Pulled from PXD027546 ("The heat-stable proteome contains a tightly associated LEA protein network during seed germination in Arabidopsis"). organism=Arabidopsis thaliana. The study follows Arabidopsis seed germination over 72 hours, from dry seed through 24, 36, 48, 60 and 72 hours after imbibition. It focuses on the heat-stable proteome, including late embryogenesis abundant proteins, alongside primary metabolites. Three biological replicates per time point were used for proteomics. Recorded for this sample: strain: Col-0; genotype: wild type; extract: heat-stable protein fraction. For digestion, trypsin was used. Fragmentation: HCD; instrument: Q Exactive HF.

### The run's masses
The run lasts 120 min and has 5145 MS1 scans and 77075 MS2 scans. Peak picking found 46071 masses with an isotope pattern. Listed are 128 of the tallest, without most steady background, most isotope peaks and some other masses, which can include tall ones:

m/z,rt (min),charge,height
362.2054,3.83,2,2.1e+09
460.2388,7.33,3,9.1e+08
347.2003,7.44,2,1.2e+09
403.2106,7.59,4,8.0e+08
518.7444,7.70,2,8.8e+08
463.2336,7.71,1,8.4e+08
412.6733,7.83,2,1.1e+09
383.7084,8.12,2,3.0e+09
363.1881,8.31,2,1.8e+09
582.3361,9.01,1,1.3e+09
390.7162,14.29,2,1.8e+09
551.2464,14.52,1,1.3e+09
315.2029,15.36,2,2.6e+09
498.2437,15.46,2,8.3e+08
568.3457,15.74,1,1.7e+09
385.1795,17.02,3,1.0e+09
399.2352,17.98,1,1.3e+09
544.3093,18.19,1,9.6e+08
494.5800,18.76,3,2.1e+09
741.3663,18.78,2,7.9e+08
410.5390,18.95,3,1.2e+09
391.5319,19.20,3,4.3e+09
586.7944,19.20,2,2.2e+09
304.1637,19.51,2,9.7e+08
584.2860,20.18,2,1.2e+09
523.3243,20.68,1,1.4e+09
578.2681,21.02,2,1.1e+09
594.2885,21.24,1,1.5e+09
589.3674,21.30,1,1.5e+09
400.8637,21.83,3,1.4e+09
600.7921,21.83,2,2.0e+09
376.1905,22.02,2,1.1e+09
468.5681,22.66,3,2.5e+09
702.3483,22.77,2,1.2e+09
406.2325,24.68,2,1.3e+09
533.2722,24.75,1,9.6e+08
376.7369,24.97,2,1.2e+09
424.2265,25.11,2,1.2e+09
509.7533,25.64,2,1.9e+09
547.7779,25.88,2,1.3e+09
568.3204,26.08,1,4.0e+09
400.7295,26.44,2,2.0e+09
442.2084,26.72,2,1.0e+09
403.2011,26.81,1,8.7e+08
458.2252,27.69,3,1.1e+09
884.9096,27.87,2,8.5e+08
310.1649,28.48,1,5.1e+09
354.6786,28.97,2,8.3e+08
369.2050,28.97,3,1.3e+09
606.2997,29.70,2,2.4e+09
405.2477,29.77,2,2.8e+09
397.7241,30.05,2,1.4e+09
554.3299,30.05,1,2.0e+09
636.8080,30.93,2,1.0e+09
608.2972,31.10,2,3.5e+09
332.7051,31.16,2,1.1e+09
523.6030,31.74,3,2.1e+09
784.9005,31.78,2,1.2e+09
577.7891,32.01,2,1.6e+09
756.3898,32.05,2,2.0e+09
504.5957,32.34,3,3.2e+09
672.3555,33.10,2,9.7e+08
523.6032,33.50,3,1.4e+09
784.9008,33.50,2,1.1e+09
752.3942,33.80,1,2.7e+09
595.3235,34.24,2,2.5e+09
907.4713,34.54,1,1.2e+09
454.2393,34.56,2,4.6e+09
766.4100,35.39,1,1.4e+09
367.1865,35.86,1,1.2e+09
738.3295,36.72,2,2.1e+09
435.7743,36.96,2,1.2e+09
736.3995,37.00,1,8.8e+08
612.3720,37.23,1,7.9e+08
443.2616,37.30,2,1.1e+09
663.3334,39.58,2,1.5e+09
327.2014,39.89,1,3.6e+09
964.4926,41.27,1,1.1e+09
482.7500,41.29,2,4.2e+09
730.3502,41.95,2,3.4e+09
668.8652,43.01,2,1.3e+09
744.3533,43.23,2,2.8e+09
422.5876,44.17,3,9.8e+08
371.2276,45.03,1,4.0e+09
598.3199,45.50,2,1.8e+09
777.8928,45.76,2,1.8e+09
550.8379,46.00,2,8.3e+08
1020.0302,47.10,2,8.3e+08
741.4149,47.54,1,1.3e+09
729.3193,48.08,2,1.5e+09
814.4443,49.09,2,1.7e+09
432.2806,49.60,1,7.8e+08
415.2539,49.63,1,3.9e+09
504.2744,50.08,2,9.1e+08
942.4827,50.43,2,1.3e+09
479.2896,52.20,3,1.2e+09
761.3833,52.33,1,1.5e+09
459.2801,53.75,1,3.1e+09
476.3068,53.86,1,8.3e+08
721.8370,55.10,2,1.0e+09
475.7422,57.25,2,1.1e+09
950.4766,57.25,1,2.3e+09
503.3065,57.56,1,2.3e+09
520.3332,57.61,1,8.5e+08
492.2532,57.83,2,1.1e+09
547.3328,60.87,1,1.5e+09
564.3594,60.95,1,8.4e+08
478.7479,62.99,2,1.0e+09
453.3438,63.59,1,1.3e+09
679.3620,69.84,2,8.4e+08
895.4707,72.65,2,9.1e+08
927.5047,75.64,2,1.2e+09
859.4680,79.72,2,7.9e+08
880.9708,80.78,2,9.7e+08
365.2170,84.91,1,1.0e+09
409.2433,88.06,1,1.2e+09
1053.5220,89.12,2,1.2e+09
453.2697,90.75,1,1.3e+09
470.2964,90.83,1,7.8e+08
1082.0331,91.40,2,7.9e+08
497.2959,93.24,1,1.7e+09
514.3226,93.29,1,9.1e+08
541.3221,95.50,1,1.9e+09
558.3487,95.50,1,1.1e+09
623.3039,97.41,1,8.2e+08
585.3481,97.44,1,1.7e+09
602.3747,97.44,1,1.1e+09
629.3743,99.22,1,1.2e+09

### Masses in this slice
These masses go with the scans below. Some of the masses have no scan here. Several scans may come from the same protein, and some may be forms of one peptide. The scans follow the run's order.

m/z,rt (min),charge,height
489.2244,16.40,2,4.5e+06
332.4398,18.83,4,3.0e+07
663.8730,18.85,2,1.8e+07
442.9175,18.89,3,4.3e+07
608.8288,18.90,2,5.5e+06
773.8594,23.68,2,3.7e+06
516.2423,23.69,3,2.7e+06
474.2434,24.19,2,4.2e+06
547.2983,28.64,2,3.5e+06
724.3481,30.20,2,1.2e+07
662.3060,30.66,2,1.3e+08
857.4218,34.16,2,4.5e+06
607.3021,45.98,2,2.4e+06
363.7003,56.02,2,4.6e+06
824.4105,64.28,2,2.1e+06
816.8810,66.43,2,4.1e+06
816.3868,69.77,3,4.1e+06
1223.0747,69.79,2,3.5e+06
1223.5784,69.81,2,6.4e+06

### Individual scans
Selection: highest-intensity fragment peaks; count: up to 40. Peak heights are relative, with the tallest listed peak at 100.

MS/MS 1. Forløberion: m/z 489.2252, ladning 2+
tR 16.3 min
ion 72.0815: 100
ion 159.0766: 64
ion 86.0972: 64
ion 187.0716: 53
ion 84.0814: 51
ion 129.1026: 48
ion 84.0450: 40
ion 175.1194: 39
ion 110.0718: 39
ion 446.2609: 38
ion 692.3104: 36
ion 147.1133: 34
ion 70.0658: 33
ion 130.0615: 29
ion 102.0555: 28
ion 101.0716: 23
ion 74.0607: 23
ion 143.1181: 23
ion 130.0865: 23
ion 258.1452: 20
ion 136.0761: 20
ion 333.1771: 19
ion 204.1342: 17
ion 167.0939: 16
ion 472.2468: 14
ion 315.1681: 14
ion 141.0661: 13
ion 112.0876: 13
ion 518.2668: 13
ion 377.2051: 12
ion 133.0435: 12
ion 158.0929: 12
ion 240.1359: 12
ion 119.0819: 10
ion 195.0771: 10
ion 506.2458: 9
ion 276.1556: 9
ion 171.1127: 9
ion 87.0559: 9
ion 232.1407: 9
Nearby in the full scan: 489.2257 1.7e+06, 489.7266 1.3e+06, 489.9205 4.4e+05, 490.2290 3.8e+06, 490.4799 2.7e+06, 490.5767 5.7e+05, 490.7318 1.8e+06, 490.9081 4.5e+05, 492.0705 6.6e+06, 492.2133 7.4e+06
Ranking: {"DAVGEETEK": "99%"}
Source protein: Nuclear pore complex protein NUP50A (NUP50A, Q9C829)
Peak identities: V immonium 72.0815 | a2 159.0766 | b2 187.0716 | K-17 immonium 84.0814 | y1-18 129.1026 | E-18 immonium 84.0450 | y6 692.3104 | y1 147.1133 | E immonium 102.0555 | T immonium 74.0607 | y1-17 130.0865 | a3 258.1452 | y3 377.2051 | y4 506.2458 | y2 276.1556

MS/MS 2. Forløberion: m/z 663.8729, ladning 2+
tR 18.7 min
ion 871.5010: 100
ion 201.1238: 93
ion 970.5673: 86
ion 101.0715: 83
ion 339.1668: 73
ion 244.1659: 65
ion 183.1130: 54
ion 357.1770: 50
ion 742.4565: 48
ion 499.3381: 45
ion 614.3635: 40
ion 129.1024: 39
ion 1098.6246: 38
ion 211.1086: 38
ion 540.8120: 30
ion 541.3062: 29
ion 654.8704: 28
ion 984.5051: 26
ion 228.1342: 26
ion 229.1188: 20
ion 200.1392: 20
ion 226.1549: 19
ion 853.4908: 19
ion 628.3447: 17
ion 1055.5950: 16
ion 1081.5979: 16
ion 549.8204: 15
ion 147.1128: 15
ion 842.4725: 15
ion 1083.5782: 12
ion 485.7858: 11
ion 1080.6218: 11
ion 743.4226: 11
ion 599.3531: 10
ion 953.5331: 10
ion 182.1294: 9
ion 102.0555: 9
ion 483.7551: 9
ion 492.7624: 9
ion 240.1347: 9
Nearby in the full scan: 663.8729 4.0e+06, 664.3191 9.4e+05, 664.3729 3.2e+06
Ranking: {"EVQVEKDRVPK": "99%"}
Source protein: hypothetical protein (AT9943_LOCUS9247, A0A7G2EGW6)
Peak identities: y7 871.5010 | a2 201.1238 | y8 970.5673 | Q immonium 101.0715 | b3-18 339.1668 | y2 244.1659 | b3 357.1770 | y6 742.4565 | y4 499.3381 | y5 614.3635 | y1-18 129.1024 | y9 1098.6246 | b2-18 211.1086 | y9-18(2+) 540.8120 | y9-17(2+) 541.3062 | precursor-18(2+) 654.8704 | b8 984.5051 | internal VQ 228.1342 | b2 229.1188 | internal VQ-28 200.1392 | y2-18 226.1549 | y7-18 853.4908 | y9-17 1081.5979 | y9(2+) 549.8204 | y1 147.1128 | b9 1083.5782 | y8(2+) 485.7858 | y9-18 1080.6218 | y10(2+) 599.3531 | y8-17 953.5331 | a1 102.0555 | b8-18(2+) 483.7551 | b8(2+) 492.7624

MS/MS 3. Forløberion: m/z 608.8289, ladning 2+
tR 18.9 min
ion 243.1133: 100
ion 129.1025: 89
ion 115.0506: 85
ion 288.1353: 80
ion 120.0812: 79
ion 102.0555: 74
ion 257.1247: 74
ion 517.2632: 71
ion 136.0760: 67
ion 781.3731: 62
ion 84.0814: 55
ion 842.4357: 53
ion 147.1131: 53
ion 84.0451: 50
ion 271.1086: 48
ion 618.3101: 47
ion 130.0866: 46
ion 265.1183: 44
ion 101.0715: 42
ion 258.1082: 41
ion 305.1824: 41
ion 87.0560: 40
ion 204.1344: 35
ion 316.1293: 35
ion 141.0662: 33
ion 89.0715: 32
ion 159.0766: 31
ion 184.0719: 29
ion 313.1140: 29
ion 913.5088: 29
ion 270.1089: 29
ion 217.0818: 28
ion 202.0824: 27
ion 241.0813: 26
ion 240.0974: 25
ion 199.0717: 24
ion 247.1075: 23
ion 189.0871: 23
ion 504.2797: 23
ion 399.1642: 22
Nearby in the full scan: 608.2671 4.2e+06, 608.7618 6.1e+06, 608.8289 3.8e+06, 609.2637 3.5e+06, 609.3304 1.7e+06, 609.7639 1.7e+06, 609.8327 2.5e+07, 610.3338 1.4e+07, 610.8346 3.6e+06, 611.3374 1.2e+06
Ranking: {"VTEREVQVEK": "60%"}
Source protein: hypothetical protein (AT9943_LOCUS9247, A0A7G2EGW6), if the peptide is right
Peak identities: y1-18 129.1025 | E immonium 102.0555 | K-17 immonium 84.0814 | b7 842.4357 | y1 147.1131 | E-18 immonium 84.0451 | y1-17 130.0866 | Q immonium 101.0715

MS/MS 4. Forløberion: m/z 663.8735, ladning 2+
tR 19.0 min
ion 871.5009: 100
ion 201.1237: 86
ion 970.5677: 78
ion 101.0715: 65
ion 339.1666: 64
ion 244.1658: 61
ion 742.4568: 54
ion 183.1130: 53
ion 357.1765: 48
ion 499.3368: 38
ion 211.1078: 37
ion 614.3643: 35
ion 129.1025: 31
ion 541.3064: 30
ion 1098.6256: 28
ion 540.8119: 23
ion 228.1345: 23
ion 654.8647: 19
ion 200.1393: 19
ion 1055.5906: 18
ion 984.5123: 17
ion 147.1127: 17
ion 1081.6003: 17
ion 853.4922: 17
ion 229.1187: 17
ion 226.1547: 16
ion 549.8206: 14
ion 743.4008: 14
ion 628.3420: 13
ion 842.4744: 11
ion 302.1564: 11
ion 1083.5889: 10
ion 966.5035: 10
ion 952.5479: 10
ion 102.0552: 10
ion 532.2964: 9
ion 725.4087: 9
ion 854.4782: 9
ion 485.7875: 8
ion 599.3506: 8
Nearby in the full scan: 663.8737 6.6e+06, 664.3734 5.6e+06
Same precursor as scan 2 and at about the same time. The peaks in common include scan 2's y5, y6, y7, y8, y8(2+), y9, y9(2+) and y10(2+).
Ranking: {"EVQVEKDRVPK": "99%"}
Source protein: hypothetical protein (AT9943_LOCUS9247, A0A7G2EGW6)
Peak identities: y7 871.5009 | a2 201.1237 | y8 970.5677 | Q immonium 101.0715 | b3-18 339.1666 | y2 244.1658 | y6 742.4568 | b3 357.1765 | y4 499.3368 | b2-18 211.1078 | y5 614.3643 | y1-18 129.1025 | y9-17(2+) 541.3064 | y9 1098.6256 | y9-18(2+) 540.8119 | internal VQ 228.1345 | precursor-18(2+) 654.8647 | internal VQ-28 200.1393 | a9 1055.5906 | b8 984.5123 | y1 147.1127 | y9-17 1081.6003 | y7-18 853.4922 | b2 229.1187 | y2-18 226.1547 | y9(2+) 549.8206 | b9 1083.5889 | b8-18 966.5035 | y8-18 952.5479 | a1 102.0552 | y7-17 854.4782 | y8(2+) 485.7875 | y10(2+) 599.3506

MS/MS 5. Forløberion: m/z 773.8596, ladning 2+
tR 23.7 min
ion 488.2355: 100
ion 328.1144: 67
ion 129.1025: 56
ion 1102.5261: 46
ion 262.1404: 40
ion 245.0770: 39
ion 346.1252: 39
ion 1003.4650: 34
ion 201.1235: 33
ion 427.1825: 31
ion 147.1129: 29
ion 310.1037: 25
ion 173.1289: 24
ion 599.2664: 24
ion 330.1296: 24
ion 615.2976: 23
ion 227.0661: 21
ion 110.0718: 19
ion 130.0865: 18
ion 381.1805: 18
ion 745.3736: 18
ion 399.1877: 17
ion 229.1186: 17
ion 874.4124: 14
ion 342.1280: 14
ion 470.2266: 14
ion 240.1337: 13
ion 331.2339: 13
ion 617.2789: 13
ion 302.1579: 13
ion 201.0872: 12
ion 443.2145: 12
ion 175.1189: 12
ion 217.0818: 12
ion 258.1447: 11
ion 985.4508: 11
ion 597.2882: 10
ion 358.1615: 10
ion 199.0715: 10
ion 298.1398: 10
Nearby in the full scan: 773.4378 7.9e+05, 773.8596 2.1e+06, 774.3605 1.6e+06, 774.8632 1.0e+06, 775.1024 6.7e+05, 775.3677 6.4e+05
Ranking: {"EDTVVEEKEPEDK": "99%"}
Source protein: RGG repeats nuclear RNA binding protein A (RGGA, O23523)
Peak identities: y4 488.2355 | b3-18 328.1144 | y1-18 129.1025 | y9 1102.5261 | y2 262.1404 | b2 245.0770 | b3 346.1252 | y8 1003.4650 | internal TV 201.1235 | b4-18 427.1825 | y1 147.1129 | internal TV-28 173.1289 | y5-18 599.2664 | b2-18 227.0661 | y1-17 130.0865 | y6 745.3736 | internal VE 229.1186 | y7 874.4124 | internal PED 342.1280 | y4-18 470.2266 | internal EK-18 240.1337 | y5 617.2789 | a2 217.0818 | internal EK 258.1447 | y8-18 985.4508 | internal VEE 358.1615

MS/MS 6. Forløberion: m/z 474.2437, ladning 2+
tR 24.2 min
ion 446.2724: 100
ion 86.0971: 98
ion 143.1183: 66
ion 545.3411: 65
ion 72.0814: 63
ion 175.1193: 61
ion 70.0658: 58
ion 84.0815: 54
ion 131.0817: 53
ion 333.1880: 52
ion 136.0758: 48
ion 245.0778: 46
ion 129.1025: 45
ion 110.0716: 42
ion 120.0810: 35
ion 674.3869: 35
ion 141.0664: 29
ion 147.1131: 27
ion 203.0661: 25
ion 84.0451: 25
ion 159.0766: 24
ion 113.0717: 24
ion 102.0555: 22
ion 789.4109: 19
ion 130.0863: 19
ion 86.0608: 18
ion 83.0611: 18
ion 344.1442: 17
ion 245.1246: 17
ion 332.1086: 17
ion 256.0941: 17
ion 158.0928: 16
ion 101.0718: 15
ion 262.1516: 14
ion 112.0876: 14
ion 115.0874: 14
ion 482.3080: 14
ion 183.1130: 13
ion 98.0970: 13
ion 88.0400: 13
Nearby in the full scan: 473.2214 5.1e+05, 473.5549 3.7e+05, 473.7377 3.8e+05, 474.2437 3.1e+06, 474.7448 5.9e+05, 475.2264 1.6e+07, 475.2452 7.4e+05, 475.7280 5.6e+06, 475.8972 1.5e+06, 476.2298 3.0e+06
Ranking: {"ASDEVLASR": "99%"}
Source protein: Nuclear pore complex protein NUP50A (NUP50A, Q9C829)
Peak identities: y4 446.2724 | L/I immonium 86.0971 | y5 545.3411 | V immonium 72.0814 | y1 175.1193 | a2 131.0817 | y3 333.1880 | internal DE 245.0778 | y6 674.3869 | b2-18 141.0664 | internal SD 203.0661 | E-18 immonium 84.0451 | b2 159.0766 | E immonium 102.0555 | y7 789.4109 | internal DEV 344.1442 | y2-17 245.1246 | internal SDE 332.1086 | b3-18 256.0941 | y1-17 158.0928 | y2 262.1516 | R-17 immonium 112.0876 | D immonium 88.0400

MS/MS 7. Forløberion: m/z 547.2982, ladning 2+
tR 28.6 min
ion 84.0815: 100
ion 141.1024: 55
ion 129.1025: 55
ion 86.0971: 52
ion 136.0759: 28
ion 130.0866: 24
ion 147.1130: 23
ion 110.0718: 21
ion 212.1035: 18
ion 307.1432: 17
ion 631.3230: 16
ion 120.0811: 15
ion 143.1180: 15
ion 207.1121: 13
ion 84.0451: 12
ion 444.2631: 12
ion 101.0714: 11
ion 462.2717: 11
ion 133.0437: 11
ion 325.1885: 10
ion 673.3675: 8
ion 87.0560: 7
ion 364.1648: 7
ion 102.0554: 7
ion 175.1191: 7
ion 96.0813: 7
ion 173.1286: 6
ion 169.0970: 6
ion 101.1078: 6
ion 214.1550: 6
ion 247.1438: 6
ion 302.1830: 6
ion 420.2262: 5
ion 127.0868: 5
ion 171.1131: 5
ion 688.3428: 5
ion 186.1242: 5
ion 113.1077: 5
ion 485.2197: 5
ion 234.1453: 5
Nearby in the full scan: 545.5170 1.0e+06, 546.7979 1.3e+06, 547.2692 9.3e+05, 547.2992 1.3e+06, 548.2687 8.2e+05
Ranking: {"KSNDEIFIK": "60%"}
Source protein: RGG repeats nuclear RNA binding protein A (RGGA, O23523), if the peptide is right
Peak identities: K-17 immonium 84.0815 | y1-18 129.1025 | L/I immonium 86.0971 | y1-17 130.0866 | y1 147.1130 | F immonium 120.0811 | E-18 immonium 84.0451 | N immonium 87.0560 | E immonium 102.0554 | a1 101.1078 | a3 302.1830

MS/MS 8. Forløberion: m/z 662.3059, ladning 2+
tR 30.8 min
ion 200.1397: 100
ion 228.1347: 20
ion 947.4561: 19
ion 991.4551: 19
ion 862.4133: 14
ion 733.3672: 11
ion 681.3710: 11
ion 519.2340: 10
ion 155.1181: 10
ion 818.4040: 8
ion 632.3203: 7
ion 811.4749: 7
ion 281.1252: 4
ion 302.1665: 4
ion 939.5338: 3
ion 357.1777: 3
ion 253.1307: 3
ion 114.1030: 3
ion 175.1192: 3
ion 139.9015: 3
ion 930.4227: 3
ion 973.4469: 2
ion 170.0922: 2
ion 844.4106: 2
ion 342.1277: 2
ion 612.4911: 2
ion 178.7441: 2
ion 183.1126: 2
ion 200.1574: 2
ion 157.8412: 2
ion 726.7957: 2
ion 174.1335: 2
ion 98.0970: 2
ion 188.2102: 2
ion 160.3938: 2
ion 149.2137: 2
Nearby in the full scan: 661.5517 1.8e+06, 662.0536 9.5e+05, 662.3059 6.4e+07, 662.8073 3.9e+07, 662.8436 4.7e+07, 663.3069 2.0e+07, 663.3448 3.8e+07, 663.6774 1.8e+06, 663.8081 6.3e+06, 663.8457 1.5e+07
Ranking: no reliable match

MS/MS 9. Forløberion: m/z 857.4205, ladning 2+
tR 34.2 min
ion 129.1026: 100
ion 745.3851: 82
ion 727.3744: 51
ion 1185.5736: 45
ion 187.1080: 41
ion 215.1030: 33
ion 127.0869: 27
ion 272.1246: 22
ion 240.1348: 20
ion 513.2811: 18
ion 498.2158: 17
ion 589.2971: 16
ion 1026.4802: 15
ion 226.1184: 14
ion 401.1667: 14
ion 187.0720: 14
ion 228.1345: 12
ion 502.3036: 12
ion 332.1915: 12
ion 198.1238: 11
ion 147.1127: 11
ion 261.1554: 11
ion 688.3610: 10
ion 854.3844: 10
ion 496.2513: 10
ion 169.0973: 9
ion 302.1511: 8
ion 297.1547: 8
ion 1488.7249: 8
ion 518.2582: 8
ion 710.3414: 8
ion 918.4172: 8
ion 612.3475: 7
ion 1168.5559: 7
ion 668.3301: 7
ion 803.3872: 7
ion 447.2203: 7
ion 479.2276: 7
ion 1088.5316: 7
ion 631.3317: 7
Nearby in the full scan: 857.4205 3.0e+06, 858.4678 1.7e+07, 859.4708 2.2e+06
Ranking: {"DVGEKPAVDDVAADANK": "99%"}
Source protein: RGG repeats nuclear RNA binding protein A (RGGA, O23523)
Peak identities: y1-18 129.1026 | y12 1185.5736 | a2 187.1080 | b2 215.1030 | b3 272.1246 | y6 589.2971 | b10 1026.4802 | b4 401.1667 | y3 332.1915 | y1 147.1127 | y2 261.1554 | y7 688.3610 | y5 518.2582 | y9 918.4172 | y12-17 1168.5559 | y8 803.3872 | y4 447.2203 | y11 1088.5316

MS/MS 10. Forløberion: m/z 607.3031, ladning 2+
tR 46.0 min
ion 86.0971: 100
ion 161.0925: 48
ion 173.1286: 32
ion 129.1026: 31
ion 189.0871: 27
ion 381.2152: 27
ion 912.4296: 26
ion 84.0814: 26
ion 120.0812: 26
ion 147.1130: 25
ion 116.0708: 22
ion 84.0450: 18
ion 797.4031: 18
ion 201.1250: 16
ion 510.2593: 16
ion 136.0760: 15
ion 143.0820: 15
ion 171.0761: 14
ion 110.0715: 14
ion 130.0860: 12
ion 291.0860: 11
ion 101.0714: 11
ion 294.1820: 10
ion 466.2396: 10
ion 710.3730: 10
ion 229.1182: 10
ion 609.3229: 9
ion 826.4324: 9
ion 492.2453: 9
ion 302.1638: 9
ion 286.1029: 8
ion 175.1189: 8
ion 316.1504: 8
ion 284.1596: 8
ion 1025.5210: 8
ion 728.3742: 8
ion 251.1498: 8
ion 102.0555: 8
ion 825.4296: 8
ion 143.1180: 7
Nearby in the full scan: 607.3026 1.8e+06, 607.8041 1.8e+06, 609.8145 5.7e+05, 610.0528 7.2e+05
Ranking: {"TSLDSTVESFK": "99%"}
Source protein: Ubiquitin domain-containing protein DSK2a (DSK2A, Q9SII9) (or a close relative)
Peak identities: L/I immonium 86.0971 | a2 161.0925 | internal SL-28 173.1286 | y1-18 129.1026 | b2 189.0871 | y3 381.2152 | y8 912.4296 | K-17 immonium 84.0814 | F immonium 120.0812 | y1 147.1130 | E-18 immonium 84.0450 | y7 797.4031 | internal SL 201.1250 | y4 510.2593 | b2-18 171.0761 | y1-17 130.0860 | y2 294.1820 | y6 710.3730 | internal LD 229.1182 | y5 609.3229 | y4-18 492.2453 | internal SLD 316.1504 | b3-18 284.1596 | y9 1025.5210 | E immonium 102.0555

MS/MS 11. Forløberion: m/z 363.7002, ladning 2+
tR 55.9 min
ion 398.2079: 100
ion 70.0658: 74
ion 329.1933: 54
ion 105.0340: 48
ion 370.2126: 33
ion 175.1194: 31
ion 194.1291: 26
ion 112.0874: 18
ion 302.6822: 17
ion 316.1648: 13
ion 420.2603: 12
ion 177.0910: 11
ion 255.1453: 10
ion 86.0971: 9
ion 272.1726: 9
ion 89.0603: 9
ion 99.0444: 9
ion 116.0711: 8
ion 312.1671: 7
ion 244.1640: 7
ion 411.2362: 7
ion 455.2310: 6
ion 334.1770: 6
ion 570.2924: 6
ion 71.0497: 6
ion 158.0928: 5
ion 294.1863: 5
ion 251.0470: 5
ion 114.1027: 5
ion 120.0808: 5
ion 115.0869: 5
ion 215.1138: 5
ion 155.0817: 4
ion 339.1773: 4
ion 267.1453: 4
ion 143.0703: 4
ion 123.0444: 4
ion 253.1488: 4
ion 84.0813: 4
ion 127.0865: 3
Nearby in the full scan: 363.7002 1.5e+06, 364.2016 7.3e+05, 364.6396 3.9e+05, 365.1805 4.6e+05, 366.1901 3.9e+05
Ranking: none found

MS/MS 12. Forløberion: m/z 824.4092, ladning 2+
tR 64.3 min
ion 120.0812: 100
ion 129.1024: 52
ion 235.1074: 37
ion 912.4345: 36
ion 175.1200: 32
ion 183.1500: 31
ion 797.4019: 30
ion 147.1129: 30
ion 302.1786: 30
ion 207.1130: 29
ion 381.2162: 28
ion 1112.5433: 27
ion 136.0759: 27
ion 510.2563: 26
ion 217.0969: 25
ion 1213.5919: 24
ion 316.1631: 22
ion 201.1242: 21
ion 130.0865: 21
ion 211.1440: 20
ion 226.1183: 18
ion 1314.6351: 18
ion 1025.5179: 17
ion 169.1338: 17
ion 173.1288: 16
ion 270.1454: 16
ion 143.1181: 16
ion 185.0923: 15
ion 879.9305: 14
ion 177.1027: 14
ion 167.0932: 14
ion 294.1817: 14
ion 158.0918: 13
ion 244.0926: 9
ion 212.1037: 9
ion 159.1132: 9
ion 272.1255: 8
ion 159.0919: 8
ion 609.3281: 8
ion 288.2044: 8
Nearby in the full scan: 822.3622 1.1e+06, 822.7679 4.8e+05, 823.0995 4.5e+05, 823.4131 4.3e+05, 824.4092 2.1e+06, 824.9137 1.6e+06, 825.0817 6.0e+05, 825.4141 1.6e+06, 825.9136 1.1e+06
Relative to scan 10, the neutral mass is about 434.21 Da heavier. The peaks in common include that scan's y1, y2, y3, y4, y5, y7, y8 and y9.
Ranking: {"FSVTTSLDSTVESFK": "99%"}
Source protein: Ubiquitin domain-containing protein DSK2a (DSK2A, Q9SII9)
Peak identities: F immonium 120.0812 | y1-18 129.1024 | b2 235.1074 | y8 912.4345 | y7 797.4019 | y1 147.1129 | a2 207.1130 | y3 381.2162 | y10 1112.5433 | y4 510.2563 | b2-18 217.0969 | y11 1213.5919 | b3-18 316.1631 | internal VT 201.1242 | y1-17 130.0865 | y12 1314.6351 | y9 1025.5179 | internal VT-28 173.1288 | y2 294.1817 | y5 609.3281

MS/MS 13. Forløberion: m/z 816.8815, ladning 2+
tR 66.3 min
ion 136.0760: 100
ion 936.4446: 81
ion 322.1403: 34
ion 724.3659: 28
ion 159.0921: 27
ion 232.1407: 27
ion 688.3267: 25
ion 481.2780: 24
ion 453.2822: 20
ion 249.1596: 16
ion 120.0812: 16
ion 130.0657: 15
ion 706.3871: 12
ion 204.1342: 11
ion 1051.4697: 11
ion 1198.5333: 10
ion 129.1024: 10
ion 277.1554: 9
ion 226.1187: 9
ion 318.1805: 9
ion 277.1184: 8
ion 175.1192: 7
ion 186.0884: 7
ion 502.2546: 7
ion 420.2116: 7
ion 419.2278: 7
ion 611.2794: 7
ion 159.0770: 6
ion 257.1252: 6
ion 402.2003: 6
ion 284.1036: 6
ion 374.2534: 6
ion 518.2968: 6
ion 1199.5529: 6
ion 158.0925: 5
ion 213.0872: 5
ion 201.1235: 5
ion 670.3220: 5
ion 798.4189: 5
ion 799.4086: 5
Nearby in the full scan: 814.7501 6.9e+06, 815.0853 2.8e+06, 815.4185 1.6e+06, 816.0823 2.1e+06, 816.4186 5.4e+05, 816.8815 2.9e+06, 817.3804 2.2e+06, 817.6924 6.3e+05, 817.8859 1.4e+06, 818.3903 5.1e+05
Ranking: {"SAYLFDPDIYTDGR": "99%"}
Source protein: Fasciclin-like arabinogalactan protein 15 (FLA15, Q9FT45) (or a close relative)
Peak identities: Y immonium 136.0760 | y8 936.4446 | b3 322.1403 | y6 724.3659 | y2 232.1407 | internal YL-28 249.1596 | F immonium 120.0812 | y9 1051.4697 | y10 1198.5333 | internal YL 277.1554 | y1 175.1192 | y5 611.2794 | b2 159.0770 | y1-17 158.0925 | internal DP 213.0872

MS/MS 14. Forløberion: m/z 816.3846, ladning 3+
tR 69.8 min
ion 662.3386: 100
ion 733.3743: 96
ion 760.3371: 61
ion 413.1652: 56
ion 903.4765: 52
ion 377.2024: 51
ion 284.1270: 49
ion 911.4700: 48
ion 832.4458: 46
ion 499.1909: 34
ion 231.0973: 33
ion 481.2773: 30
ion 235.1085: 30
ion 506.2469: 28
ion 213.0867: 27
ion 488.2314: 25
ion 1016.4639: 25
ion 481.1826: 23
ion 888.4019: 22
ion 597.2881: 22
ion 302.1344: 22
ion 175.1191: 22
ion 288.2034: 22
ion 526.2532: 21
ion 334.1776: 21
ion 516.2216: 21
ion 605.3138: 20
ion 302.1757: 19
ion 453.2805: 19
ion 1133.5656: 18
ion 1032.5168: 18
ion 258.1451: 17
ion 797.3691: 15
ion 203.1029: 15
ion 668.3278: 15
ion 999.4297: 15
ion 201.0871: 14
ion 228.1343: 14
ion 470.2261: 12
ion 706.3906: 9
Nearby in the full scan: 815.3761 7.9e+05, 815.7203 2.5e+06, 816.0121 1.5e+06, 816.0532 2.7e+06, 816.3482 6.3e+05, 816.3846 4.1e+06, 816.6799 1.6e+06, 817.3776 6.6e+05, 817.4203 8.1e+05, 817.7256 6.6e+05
Ranking: {"GNWGTPGEEIAAETEAVAGVETEK picked at isotope +2": "75%", "GN[+0.9840]WGTPGEEIAAETEAVAGVETEK picked at isotope +1": "15%"}
A deamidated peptide is hard to tell from a heavier isotope of the unmodified one.
Source protein: RGG repeats nuclear RNA binding protein A (RGGA, O23523)
Peak identities for the leading candidate: y6 662.3386 | y7 733.3743 | internal PGEE 413.1652 | y9 903.4765 | y3 377.2024 | internal PGE 284.1270 | y8 832.4458 | b5-17 499.1909 | internal ET 231.0973 | y4 506.2469 | internal ET-18 213.0867 | y4-18 488.2314 | internal PGEEIA 597.2881 | internal AET 302.1344 | internal PGEEI 526.2532 | b5 516.2216 | y5 605.3138 | y11 1133.5656 | y10 1032.5168 | y2-18 258.1451 | internal ET-28 203.1029 | internal AE 201.0871 | internal VAG 228.1343

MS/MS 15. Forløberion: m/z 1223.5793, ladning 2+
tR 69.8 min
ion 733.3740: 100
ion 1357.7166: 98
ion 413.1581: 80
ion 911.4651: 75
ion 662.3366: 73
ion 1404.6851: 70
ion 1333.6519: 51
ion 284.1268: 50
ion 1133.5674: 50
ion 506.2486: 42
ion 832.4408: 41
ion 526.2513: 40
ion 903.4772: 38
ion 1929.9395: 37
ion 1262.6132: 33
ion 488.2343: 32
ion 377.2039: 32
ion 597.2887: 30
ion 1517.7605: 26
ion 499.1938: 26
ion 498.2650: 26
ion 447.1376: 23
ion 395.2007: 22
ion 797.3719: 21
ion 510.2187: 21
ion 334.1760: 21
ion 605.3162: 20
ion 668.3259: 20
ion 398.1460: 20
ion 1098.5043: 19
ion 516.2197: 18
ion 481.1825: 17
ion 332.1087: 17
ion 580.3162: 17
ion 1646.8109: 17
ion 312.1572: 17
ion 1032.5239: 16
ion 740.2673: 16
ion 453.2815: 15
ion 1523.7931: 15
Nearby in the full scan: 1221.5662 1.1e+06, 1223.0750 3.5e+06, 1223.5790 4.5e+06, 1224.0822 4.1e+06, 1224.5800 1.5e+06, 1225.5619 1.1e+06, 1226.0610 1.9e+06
Ranking: {"GNWGTPGEEIAAETEAVAGVETEK picked at isotope +1": "99%"}
Source protein: RGG repeats nuclear RNA binding protein A (RGGA, O23523)
Peak identities: y7 733.3740 | y6 662.3366 | y14 1404.6851 | y13 1333.6519 | internal PGE 284.1268 | y11 1133.5674 | y4 506.2486 | y8 832.4408 | internal PGEEI 526.2513 | y9 903.4772 | y19 1929.9395 | y12 1262.6132 | y4-18 488.2343 | y3 377.2039 | internal PGEEIA 597.2887 | y15 1517.7605 | b5-17 499.1938 | y5 605.3162 | b4-17 398.1460 | b5 516.2197 | y16 1646.8109 | y10 1032.5239

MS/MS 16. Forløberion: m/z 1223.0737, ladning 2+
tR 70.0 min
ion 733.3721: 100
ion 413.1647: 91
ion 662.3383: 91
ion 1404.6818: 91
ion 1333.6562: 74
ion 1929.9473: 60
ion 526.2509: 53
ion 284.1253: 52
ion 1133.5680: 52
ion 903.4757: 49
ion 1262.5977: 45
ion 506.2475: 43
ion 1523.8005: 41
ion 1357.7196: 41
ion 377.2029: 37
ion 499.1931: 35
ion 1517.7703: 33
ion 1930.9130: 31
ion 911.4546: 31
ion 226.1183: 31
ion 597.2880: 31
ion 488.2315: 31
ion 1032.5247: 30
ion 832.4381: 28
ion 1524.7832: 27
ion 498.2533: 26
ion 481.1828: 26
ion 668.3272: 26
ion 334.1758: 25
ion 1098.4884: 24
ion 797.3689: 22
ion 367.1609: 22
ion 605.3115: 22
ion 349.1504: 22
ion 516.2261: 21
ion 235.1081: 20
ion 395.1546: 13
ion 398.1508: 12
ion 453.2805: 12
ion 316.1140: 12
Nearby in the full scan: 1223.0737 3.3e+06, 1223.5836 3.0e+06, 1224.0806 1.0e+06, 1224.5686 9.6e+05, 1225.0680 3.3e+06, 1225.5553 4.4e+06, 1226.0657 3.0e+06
Ranking: {"GNWGTPGEEIAAETEAVAGVETEK": "99%"}
Source protein: RGG repeats nuclear RNA binding protein A (RGGA, O23523)
Peak identities: y7 733.3721 | internal PGEE 413.1647 | y6 662.3383 | y14 1404.6818 | y13 1333.6562 | y19 1929.9473 | internal PGEEI 526.2509 | internal PGE 284.1253 | y11 1133.5680 | y9 903.4757 | y12 1262.5977 | y4 506.2475 | y3 377.2029 | b5-17 499.1931 | y15 1517.7703 | internal PGEEIA 597.2880 | y4-18 488.2315 | y10 1032.5247 | y8 832.4381 | y5 605.3115 | b5 516.2261 | b4-17 398.1508 | internal GEE 316.1140

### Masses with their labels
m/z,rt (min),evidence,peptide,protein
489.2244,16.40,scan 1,DAVGEETEK,NUP50A
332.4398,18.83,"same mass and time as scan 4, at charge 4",EVQVEKDRVPK,hypothetical protein (A0A7G2EGW6)
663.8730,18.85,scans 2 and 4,EVQVEKDRVPK,hypothetical protein (A0A7G2EGW6)
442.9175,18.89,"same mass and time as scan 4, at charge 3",EVQVEKDRVPK,hypothetical protein (A0A7G2EGW6)
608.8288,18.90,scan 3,VTEREVQVEK (uncertain),"hypothetical protein (A0A7G2EGW6), if the peptide is right"
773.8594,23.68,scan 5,EDTVVEEKEPEDK,RGGA
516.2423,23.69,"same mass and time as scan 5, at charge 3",EDTVVEEKEPEDK,RGGA
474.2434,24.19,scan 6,ASDEVLASR,NUP50A
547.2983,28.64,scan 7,KSNDEIFIK (uncertain),"RGGA, if the peptide is right"
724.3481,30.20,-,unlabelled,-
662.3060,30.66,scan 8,unlabelled,-
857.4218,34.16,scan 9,DVGEKPAVDDVAADANK,RGGA
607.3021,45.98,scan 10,TSLDSTVESFK,DSK2A (or a close relative)
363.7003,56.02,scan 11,unlabelled,-
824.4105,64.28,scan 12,FSVTTSLDSTVESFK,DSK2A
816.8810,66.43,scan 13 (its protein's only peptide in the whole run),SAYLFDPDIYTDGR,FLA15 (or a close relative) (rests on one peptide)
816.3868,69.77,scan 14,GNWGTPGEEIAAETEAVAGVETEK picked at isotope +2 (uncertain),RGGA
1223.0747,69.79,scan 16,GNWGTPGEEIAAETEAVAGVETEK,RGGA
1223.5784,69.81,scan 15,GNWGTPGEEIAAETEAVAGVETEK picked at isotope +1,RGGA

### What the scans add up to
- Scans 1 and 6: 2 peptides of Nuclear pore complex protein NUP50A (NUP50A, Q9C829). These scans cover residues 44-52 and 131-139 of its 440 residues.
- Scans 5, 9, 14, 15 and 16: 3 peptides of RGG repeats nuclear RNA binding protein A (RGGA, O23523). These scans cover residues 171-224 of its 355 residues. Scan 7 may belong here too.
- Scans 10 and 12: 2 peptides of Ubiquitin domain-containing protein DSK2a (DSK2A, Q9SII9). These scans cover residues 30-44 of its 538 residues. 1 of the peptides could also come from a close relative.